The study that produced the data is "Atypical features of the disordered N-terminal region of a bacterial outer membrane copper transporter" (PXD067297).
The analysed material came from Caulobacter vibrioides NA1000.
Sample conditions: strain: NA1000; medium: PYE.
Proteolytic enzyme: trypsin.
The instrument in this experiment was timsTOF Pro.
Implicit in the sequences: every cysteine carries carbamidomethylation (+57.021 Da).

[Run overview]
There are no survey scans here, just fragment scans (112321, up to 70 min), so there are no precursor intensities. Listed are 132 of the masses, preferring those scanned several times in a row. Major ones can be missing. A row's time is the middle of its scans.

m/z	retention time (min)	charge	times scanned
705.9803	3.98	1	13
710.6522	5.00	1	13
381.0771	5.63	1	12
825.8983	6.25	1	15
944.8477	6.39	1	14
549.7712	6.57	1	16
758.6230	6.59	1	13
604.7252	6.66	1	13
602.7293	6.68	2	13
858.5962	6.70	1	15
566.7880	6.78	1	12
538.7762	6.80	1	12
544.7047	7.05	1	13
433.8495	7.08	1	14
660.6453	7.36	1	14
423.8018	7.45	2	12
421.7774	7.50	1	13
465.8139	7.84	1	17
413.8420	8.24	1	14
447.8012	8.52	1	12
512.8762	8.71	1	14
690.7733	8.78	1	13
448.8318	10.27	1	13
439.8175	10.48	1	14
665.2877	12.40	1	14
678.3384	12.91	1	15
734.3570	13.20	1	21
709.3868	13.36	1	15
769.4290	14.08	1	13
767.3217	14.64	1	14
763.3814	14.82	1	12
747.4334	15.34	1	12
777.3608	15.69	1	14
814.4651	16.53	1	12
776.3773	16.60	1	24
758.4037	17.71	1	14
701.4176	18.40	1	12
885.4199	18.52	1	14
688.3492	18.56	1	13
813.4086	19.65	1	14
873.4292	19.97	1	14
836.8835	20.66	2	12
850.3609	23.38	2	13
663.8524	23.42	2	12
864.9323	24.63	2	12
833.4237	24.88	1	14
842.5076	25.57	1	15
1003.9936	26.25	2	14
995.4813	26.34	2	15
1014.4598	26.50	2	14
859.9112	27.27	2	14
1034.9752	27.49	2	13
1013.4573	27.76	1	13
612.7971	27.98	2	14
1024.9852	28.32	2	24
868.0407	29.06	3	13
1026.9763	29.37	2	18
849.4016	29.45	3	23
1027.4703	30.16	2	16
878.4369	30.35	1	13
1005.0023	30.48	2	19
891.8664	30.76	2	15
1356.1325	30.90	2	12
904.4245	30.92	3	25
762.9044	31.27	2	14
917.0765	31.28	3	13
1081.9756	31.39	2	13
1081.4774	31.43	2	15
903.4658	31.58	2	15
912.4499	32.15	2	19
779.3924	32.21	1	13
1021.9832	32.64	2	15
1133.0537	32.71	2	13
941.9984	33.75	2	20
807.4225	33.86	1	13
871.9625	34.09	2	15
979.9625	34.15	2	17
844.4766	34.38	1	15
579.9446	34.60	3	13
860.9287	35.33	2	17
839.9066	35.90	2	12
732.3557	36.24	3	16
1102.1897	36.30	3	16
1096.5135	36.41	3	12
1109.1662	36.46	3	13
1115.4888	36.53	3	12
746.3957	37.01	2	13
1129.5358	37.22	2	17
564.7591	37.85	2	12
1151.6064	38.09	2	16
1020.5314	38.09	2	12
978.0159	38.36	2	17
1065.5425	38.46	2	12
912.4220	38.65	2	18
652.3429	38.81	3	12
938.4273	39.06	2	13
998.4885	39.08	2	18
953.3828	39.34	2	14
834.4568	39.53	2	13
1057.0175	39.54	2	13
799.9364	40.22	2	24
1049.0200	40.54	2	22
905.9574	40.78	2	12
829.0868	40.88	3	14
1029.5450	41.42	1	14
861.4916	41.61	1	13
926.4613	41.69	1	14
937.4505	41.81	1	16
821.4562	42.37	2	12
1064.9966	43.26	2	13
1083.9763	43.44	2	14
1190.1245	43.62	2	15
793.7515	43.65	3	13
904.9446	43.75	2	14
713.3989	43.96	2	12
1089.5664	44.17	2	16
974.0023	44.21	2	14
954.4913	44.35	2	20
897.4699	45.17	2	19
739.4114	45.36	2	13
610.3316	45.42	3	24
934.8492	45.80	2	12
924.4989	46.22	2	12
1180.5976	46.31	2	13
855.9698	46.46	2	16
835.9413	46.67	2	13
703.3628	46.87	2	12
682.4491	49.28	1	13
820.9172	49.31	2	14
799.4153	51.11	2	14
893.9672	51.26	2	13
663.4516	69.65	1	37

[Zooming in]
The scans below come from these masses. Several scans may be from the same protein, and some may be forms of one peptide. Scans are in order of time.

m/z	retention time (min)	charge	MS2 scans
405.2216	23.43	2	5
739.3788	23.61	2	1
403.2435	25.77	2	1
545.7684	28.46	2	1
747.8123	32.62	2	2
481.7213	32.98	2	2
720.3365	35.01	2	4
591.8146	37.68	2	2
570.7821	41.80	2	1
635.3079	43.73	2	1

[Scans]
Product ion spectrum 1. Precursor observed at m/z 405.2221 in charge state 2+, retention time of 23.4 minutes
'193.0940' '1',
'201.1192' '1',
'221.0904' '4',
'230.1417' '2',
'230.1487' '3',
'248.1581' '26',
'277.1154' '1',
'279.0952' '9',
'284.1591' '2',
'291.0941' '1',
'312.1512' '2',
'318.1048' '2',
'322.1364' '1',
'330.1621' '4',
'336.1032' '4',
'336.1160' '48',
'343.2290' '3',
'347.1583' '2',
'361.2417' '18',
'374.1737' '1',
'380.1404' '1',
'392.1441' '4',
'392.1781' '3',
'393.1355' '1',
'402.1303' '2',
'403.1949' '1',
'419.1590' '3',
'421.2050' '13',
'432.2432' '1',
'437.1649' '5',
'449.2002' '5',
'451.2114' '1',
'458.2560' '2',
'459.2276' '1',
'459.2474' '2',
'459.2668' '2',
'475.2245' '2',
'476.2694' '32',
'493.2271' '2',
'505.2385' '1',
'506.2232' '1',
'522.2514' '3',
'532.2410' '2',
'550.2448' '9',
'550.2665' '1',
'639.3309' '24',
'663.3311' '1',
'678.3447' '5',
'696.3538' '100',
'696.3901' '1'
Peak annotations:
193.0940 internal GY-CO
221.0904 internal GY
230.1487 y_2-H2O
248.1581 y_2
279.0952 internal YD
312.1512 internal DIT-H2O
330.1621 internal DIT
336.1160 internal GYD
343.2290 y_3-H2O
361.2417 y_3
392.1781 internal YDI
421.2050 a_4
449.2002 b_4
458.2560 y_4-H2O
459.2474 y_4-NH3
476.2694 y_4
493.2271 internal YDIT
639.3309 y_5
663.3311 b_6
678.3447 y_6-H2O
696.3538 y_6
Putative IDs: {"LGYDITK": 0.99}
Source protein: TonB accessory protein exbD (exbD, A0A0H3C9Q8)

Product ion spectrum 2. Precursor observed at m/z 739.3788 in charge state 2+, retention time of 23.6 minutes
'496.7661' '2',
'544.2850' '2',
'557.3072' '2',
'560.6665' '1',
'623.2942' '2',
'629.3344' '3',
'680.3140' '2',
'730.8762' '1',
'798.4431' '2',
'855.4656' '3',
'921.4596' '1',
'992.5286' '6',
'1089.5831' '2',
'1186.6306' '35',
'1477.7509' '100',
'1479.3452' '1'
Peak annotations:
496.7661 y_10++
557.3072 y_5
623.2942 b_6
629.3344 y_13++
680.3140 b_7
730.8762 parent-NH3++
798.4431 y_8
855.4656 y_9
921.4596 b_10
992.5286 y_10
1089.5831 y_11
1186.6306 y_12
1477.7509 parent
Putative IDs: {"YGAPPHGGLAPGIDR": 0.99}
Source protein: Aspartate--tRNA(Asp/Asn) ligase (aspS, Q9A734)

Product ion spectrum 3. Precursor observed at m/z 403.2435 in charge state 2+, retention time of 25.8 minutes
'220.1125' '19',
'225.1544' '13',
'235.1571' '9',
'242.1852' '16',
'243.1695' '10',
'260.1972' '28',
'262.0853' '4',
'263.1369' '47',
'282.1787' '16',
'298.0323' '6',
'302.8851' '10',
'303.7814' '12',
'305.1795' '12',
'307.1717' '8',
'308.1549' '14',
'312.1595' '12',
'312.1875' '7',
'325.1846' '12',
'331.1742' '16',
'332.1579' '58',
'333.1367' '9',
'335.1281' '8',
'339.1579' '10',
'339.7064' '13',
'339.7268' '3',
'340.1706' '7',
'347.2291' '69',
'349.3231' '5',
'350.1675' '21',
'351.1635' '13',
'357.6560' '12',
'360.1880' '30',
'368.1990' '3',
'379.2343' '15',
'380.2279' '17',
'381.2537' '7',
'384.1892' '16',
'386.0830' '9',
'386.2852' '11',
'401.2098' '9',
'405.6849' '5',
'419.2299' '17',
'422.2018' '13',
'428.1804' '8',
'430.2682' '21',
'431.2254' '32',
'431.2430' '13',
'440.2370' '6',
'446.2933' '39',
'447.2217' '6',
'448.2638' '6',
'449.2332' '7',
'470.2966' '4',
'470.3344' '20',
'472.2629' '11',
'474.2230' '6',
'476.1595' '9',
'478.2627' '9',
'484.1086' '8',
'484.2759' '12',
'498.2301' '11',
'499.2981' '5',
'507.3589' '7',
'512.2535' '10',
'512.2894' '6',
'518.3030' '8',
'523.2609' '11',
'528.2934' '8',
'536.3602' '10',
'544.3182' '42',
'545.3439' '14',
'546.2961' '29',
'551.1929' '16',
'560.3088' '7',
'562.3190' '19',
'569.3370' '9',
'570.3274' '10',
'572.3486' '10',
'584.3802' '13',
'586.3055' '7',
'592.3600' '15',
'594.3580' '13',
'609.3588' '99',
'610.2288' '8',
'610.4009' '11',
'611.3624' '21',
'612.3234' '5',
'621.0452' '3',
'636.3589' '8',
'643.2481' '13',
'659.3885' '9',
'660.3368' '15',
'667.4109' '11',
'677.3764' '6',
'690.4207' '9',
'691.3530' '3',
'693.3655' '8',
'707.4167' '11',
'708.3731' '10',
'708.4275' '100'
Peak annotations:
242.1852 y_2-H2O
243.1695 y_2-NH3
260.1972 y_2
305.1795 y_5++
332.1579 internal YVS-H2O
347.2291 y_3
350.1675 internal YVS
360.1880 b_3
446.2933 y_4
546.2961 b_5
609.3588 y_5
659.3885 b_6
690.4207 y_6-H2O
708.4275 y_6
Putative IDs: {"PVYVSIK": 0.98}
Source protein: TonB accessory protein exbD (exbD, A0A0H3C9Q8)

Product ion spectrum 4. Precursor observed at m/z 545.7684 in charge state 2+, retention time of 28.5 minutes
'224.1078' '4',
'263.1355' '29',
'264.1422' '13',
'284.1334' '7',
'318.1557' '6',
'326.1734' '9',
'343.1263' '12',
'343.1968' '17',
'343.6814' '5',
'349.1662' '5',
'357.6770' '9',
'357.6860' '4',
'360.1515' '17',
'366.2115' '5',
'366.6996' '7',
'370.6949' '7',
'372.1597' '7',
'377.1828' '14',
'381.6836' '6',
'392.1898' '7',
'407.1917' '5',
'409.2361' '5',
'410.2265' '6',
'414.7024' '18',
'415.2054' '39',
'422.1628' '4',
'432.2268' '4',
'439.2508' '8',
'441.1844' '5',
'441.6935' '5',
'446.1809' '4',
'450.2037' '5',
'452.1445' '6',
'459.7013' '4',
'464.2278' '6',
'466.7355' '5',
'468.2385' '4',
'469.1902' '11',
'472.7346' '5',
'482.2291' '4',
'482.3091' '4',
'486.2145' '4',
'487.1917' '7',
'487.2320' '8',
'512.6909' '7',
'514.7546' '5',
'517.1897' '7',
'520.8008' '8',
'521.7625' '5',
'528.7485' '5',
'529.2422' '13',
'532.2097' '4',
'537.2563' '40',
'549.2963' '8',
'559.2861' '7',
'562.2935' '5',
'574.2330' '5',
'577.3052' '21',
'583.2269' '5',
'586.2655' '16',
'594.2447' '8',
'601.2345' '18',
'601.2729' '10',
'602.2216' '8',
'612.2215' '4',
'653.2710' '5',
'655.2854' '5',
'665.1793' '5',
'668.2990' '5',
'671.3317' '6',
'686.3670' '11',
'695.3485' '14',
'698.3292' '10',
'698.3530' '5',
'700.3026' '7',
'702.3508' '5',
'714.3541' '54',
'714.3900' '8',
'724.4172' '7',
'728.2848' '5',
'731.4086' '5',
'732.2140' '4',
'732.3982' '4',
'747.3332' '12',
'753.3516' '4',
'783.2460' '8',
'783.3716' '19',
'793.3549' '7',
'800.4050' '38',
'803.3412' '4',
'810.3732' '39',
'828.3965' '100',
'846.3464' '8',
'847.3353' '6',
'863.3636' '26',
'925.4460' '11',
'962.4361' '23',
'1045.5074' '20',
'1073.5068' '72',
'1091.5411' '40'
Peak annotations:
263.1355 y_2
326.1734 b_3-NH3
343.1968 b_3
349.1662 b_6-NH3++
357.6860 b_6++
360.1515 y_3-NH3
377.1828 y_3
414.7024 b_7++
487.1917 internal DFSH
537.2563 parent-NH3++
559.2861 b_5-H2O
577.3052 b_5
601.2729 y_5
714.3541 b_6
800.4050 a_7
810.3732 b_7-H2O
828.3965 b_7
846.3464 y_7-NH3
863.3636 y_7
925.4460 b_8
962.4361 y_8
Putative IDs: {"KVDFSHNPF": 0.99}
Source protein: Aspartate--tRNA(Asp/Asn) ligase (aspS, Q9A734)

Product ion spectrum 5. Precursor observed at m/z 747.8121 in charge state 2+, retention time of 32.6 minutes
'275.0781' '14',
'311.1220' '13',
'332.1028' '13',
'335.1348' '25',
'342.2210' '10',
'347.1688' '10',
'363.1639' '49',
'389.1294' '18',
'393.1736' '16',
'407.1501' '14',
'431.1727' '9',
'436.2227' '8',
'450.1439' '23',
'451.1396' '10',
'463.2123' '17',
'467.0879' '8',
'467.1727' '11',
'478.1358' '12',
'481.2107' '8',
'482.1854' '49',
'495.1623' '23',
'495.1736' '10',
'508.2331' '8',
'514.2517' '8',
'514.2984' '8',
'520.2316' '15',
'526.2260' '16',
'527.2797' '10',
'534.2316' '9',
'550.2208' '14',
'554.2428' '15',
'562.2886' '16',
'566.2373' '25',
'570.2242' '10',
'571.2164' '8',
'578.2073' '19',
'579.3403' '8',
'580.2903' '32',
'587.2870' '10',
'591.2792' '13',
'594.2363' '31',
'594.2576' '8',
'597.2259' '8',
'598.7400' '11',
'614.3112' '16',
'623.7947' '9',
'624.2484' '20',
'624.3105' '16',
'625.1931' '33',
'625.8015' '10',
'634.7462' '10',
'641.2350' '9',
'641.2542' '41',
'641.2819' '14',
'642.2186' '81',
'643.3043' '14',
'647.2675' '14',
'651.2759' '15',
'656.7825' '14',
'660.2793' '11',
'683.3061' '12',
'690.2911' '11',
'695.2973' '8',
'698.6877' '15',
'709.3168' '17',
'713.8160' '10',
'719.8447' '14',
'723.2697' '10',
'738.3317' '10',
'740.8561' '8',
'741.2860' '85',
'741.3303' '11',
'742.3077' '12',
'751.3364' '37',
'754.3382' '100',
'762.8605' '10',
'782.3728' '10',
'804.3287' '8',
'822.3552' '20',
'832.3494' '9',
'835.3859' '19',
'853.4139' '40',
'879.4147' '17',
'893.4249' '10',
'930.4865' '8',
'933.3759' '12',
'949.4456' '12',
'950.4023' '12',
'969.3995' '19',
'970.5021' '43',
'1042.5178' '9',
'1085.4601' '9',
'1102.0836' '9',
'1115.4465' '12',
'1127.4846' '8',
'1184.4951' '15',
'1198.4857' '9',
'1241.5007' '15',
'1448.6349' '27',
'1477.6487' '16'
Peak annotations:
311.1220 y_2
332.1028 internal CNG
335.1348 internal NGY
363.1639 b_3
431.1727 internal VCNG
482.1854 y_4
495.1623 internal CNGY
526.2260 b_4
625.1931 y_5-NH3
641.2542 b_5
642.2186 y_5
723.2697 y_6-H2O
741.2860 y_6
754.3382 b_6
835.3859 b_7-H2O
853.4139 b_7
969.3995 y_8
1115.4465 y_9-NH3
1127.4846 b_9
1184.4951 b_10
Putative IDs: {"AYQYDIVCNGYE": 0.99}
Source protein: Aspartate--tRNA(Asp/Asn) ligase (aspS, Q9A734)

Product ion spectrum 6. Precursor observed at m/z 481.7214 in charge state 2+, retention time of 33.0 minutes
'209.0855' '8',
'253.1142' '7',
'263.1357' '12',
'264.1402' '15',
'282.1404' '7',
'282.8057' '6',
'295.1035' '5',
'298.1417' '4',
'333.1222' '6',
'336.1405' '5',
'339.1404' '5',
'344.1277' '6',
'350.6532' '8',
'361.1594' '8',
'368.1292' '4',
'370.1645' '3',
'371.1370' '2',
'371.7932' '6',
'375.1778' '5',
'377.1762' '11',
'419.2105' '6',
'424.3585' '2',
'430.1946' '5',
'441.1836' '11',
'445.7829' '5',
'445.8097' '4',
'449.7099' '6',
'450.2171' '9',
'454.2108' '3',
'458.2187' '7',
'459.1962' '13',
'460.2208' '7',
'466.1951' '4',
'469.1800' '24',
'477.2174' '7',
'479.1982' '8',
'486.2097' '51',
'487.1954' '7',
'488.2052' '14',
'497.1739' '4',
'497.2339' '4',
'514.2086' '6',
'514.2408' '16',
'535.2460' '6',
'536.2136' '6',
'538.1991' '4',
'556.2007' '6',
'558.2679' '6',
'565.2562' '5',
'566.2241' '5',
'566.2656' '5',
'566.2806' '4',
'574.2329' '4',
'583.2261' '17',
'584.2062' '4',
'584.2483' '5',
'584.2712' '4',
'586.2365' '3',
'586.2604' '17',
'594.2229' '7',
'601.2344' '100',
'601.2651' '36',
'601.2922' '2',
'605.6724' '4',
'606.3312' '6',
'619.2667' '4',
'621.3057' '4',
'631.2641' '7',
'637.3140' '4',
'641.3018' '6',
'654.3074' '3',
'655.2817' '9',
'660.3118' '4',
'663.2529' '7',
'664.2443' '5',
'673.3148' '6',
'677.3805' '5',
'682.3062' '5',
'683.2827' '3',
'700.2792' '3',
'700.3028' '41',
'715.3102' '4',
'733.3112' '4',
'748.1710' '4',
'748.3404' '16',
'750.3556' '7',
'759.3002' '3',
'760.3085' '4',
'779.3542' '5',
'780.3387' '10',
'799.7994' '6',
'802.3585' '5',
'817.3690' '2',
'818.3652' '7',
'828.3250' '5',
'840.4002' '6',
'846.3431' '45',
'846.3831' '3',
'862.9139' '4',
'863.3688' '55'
Relative to scan 4, the neutral mass is about 128.09 Da lighter. Recurring here: that scan's y_2, y_3, y_5 and y_7. Moved by the same mass, divided by the ion's charge: that scan's b_6 to 586.2604 (b_5 here), b_7 to 700.3028 (b_6 here), b_7++ to 350.6532 (b_6++ here).
Peak annotations:
263.1357 y_2
339.1404 internal SHN
350.6532 b_6++
377.1762 y_3
486.2097 internal FSHN
487.1954 internal DFSH
514.2408 y_4
558.2679 a_5
584.2483 y_5-NH3
586.2604 b_5
601.2651 y_5
682.3062 b_6-H2O
683.2827 b_6-NH3
700.3028 b_6
748.3404 y_6
779.3542 b_7-H2O
780.3387 b_7-NH3
846.3431 y_7-NH3
863.3688 y_7
Putative IDs: {"VDFSHNPF": 0.99}
Source protein: Aspartate--tRNA(Asp/Asn) ligase (aspS, Q9A734)

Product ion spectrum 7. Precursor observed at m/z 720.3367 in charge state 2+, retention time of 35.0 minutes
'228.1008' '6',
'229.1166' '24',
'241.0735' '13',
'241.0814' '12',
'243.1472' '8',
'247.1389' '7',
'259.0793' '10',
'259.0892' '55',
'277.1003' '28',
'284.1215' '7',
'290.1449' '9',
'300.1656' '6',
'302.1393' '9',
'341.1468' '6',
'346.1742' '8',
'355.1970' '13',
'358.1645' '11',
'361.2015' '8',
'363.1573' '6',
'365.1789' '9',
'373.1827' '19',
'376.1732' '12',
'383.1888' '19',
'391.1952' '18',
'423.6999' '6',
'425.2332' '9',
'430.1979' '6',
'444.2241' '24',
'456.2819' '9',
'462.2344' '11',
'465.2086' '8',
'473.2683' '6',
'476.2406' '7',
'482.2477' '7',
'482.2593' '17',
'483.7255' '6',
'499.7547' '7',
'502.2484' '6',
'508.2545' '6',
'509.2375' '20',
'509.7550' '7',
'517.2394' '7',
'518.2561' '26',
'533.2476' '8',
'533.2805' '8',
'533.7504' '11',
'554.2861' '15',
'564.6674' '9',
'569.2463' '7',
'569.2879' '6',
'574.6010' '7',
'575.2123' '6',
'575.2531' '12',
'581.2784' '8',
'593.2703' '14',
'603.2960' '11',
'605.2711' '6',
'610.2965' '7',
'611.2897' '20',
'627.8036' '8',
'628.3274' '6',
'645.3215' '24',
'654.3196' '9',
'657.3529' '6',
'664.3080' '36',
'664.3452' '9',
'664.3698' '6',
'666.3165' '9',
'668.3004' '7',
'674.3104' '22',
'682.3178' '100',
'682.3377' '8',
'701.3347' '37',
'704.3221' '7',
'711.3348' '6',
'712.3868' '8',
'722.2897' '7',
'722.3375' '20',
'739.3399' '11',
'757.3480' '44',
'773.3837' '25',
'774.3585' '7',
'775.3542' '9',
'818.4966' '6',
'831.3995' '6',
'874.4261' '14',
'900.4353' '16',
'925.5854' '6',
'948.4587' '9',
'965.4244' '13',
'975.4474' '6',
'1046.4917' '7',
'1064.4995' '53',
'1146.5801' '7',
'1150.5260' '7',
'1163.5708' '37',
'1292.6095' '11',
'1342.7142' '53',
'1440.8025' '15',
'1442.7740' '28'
Peak annotations:
259.0892 y_2-H2O
277.1003 y_2
284.1215 internal GPE
290.1449 b_3
358.1645 y_3-H2O
373.1827 b_4-H2O
376.1732 y_3
383.1888 internal GPEV
391.1952 b_4
444.2241 b_5-H2O
462.2344 b_5
654.3196 a_7
664.3080 b_7-H2O
682.3178 b_7
701.3347 y_6
711.3348 parent-H2O++
739.3399 b_8
965.4244 b_10
1046.4917 b_11-H2O
1064.4995 b_11
1150.5260 y_11
1163.5708 b_12
1292.6095 b_13
Putative IDs: {"AFATAGYGPEVVEE": 0.99}
Source protein: Aspartate--tRNA(Asp/Asn) ligase (aspS, Q9A734)

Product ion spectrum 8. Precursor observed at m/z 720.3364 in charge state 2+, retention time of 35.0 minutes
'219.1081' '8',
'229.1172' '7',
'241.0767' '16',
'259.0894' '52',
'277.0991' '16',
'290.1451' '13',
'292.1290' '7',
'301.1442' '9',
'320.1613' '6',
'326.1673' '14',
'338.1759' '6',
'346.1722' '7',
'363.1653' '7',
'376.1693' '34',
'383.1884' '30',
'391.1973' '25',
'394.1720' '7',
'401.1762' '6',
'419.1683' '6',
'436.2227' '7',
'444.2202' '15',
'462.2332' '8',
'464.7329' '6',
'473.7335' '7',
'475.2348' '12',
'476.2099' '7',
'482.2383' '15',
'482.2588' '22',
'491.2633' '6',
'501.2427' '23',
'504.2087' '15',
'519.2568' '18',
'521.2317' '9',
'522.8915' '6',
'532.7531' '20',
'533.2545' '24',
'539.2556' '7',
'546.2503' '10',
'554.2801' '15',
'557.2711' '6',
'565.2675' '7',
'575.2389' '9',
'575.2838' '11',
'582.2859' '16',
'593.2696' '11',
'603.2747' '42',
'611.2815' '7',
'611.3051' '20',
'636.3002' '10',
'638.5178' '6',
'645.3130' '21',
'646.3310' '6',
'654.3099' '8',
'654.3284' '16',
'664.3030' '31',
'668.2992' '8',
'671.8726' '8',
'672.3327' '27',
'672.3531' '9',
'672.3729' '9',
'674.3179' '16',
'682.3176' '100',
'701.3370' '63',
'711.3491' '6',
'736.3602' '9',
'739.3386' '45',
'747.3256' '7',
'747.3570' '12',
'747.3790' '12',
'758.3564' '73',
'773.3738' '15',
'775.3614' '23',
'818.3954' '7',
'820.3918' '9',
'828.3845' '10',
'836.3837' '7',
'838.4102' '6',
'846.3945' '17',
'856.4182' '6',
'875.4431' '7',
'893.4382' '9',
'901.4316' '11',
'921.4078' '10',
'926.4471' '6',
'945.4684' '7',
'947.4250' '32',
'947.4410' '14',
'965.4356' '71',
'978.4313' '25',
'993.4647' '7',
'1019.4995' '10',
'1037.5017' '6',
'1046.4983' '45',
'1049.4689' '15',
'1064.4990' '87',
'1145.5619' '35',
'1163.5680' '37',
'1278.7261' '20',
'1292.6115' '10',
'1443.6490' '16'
Same precursor as scan 7 and at about the same time. Shared peaks include that scan's b_8, b_10, b_11, b_12, b_13, y_2, y_3 and y_6.
Peak annotations:
229.1172 internal EV
259.0894 y_2-H2O
277.0991 y_2
290.1451 b_3
292.1290 internal AGY
320.1613 internal FAT
326.1673 internal PEV
376.1693 y_3
383.1884 internal GPEV
391.1973 b_4
444.2202 b_5-H2O
462.2332 b_5
475.2348 y_4
501.2427 b_6-H2O
519.2568 b_6
554.2801 internal PEVVE
664.3030 b_7-H2O
682.3176 b_7
701.3370 y_6
739.3386 b_8
758.3564 y_7
818.3954 b_9-H2O
836.3837 b_9
921.4078 y_8
947.4250 b_10-H2O
965.4356 b_10
978.4313 y_9
1046.4983 b_11-H2O
1049.4689 y_10
1064.4990 b_11
1145.5619 b_12-H2O
1163.5680 b_12
1292.6115 b_13
Putative IDs: {"AFATAGYGPEVVEE": 0.99}
Source protein: Aspartate--tRNA(Asp/Asn) ligase (aspS, Q9A734)

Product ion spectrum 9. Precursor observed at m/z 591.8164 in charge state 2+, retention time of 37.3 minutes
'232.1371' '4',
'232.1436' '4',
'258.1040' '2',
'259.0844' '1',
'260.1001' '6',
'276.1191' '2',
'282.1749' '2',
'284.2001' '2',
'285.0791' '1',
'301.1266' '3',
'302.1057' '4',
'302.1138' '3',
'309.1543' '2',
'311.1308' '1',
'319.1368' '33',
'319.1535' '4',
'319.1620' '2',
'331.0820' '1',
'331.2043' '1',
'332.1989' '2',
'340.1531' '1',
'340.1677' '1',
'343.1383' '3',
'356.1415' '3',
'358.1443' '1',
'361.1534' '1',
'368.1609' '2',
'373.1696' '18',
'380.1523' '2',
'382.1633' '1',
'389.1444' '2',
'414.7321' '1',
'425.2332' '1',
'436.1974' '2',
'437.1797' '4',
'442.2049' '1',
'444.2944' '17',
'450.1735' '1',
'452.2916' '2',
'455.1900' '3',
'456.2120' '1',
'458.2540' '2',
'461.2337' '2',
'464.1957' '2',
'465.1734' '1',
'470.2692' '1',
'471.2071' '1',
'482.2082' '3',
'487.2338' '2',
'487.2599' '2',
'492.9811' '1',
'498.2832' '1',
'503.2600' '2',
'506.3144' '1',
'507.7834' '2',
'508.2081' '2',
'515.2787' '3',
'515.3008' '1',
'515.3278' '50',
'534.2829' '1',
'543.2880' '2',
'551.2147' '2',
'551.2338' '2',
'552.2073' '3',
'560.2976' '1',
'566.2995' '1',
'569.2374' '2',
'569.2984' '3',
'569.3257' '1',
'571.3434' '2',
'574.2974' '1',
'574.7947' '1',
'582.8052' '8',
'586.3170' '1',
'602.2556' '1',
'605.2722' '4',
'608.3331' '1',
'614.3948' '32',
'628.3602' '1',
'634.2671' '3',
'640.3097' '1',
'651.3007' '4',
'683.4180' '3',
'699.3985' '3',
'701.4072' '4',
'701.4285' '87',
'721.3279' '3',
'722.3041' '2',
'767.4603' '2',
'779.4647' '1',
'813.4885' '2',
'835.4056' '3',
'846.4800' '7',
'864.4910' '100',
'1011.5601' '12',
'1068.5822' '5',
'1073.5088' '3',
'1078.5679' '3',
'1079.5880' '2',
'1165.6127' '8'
Peak annotations:
232.1436 y_2
301.1266 b_3-H2O
302.1138 b_3-NH3
319.1368 b_3
331.2043 y_3
368.1609 internal GFY
444.2944 y_4
455.1900 internal GFYS
464.1957 b_4-H2O
465.1734 b_4-NH3
482.2082 b_4
515.3278 y_5
551.2338 b_5-H2O
552.2073 b_5-NH3
569.2374 b_5
582.8052 parent-H2O++
614.3948 y_6
683.4180 y_7-H2O
701.4285 y_7
721.3279 b_7-H2O
722.3041 b_7-NH3
835.4056 b_8-NH3
846.4800 y_8-H2O
864.4910 y_8
1011.5601 y_9
1068.5822 y_10
Putative IDs: {"NGFYSVALVGR": 0.99}
Source protein: TonB accessory protein exbD (exbD, A0A0H3C9Q8)

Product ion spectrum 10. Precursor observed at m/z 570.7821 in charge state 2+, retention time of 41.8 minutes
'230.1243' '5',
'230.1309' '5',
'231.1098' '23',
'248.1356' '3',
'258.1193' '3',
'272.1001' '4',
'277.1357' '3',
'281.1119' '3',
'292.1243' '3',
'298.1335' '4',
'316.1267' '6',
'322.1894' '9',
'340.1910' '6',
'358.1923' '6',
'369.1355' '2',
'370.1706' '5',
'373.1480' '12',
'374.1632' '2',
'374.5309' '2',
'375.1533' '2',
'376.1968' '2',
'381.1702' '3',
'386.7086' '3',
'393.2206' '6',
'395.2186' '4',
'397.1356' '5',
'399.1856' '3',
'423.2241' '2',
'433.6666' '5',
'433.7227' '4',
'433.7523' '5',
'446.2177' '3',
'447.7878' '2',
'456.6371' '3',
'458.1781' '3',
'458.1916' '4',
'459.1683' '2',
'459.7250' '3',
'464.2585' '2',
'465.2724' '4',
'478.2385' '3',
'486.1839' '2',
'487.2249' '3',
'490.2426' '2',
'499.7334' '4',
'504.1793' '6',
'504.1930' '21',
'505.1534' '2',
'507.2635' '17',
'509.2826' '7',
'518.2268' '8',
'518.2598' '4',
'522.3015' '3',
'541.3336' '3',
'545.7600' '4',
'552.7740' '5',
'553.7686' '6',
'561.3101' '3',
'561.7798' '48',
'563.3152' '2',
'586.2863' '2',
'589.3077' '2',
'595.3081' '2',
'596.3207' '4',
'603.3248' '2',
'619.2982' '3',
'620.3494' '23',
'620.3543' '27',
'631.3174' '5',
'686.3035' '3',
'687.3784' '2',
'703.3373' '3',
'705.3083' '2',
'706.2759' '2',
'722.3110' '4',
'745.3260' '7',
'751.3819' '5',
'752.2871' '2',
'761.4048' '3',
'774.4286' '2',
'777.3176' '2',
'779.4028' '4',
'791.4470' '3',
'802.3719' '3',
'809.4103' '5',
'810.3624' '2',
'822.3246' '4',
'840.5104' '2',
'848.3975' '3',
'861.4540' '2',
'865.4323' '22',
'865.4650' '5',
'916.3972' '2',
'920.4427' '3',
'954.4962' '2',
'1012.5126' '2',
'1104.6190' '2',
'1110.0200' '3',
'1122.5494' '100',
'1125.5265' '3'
Peak annotations:
248.1356 a_2
258.1193 b_2-H2O
316.1267 b_3-NH3
322.1894 y_2
373.1480 b_4-NH3
376.1968 y_6++
393.2206 y_3
490.2426 y_4-NH3
504.1930 b_5-NH3
507.2635 y_4
561.7798 parent-H2O++
603.3248 y_5-NH3
620.3494 y_5
751.3819 y_6
848.3975 y_8-NH3
865.4323 y_8
1012.5126 y_9
Putative IDs: {"QFGGMLNAFR": 0.99}
Source protein: Aspartate--tRNA(Asp/Asn) ligase (aspS, Q9A734)

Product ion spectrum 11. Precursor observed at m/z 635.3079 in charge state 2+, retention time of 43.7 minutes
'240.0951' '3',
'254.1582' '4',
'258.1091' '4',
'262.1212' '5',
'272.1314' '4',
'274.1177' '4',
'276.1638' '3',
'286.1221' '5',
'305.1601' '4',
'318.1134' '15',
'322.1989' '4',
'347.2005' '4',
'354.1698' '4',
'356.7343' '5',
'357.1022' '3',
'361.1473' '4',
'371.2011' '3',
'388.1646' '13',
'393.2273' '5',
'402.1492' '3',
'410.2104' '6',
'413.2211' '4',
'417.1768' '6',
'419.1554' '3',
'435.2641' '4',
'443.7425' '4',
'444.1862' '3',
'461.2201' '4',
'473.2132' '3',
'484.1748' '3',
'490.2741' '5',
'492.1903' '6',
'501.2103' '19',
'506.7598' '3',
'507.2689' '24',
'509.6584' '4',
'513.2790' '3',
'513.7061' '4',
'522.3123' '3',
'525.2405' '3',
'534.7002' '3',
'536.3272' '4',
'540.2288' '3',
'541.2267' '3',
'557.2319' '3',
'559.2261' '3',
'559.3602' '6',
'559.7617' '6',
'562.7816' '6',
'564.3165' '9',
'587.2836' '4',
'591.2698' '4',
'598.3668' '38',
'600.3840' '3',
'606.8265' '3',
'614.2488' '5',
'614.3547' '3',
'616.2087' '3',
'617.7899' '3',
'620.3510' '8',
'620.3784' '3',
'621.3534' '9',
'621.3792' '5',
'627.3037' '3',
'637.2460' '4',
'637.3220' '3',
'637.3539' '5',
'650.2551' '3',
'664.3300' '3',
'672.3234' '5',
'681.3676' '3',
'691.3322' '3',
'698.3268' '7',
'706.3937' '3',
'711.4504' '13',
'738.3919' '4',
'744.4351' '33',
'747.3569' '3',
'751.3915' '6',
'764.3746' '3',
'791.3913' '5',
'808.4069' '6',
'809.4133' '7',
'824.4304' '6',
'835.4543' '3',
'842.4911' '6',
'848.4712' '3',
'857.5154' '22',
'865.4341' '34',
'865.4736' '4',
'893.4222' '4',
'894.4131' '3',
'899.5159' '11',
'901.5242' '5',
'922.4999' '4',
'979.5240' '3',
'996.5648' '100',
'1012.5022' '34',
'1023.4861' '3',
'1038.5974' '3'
Relative to scan 10, this peptide measures about 129.05 Da heavier. The peaks in common include scan 10's y_3, y_4, y_5, y_6, y_8 and y_9.
Peak annotations:
240.0951 b_2-H2O
258.1091 b_2
305.1601 y_2-NH3
393.2273 y_3
444.1862 b_4-H2O
501.2103 b_5-H2O
506.7598 y_9++
507.2689 y_4
620.3510 y_5
650.2551 b_6
751.3915 y_6
791.3913 y_7-NH3
808.4069 y_7
865.4341 y_8
1012.5022 y_9
Putative IDs: {"EQFGGMLNAFR": 0.99}
Source protein: Aspartate--tRNA(Asp/Asn) ligase (aspS, Q9A734)

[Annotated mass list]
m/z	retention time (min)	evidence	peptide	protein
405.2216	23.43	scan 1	LGYDITK	exbD
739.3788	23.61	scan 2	YGAPPHGGLAPGIDR	aspS
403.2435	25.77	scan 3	PVYVSIK	exbD
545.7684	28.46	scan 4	KVDFSHNPF	aspS
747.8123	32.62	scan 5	AYQYDIVCNGYE	aspS
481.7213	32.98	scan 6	VDFSHNPF	aspS
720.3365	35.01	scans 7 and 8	AFATAGYGPEVVEE	aspS
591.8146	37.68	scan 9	NGFYSVALVGR	exbD
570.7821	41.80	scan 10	QFGGMLNAFR	aspS
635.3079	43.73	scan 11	EQFGGMLNAFR	aspS

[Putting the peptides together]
- Scans 1, 3 and 9: 3 peptides of TonB accessory protein exbD (exbD, A0A0H3C9Q8). These scans cover residues 66-72, 89-95 and 130-140 of its 144 residues.
- Scans 2, 4, 5, 6, 7, 8, 10 and 11: 7 peptides of Aspartate--tRNA(Asp/Asn) ligase (aspS, Q9A734). These scans cover residues 463-471, 491-502 and 519-557 of its 609 residues.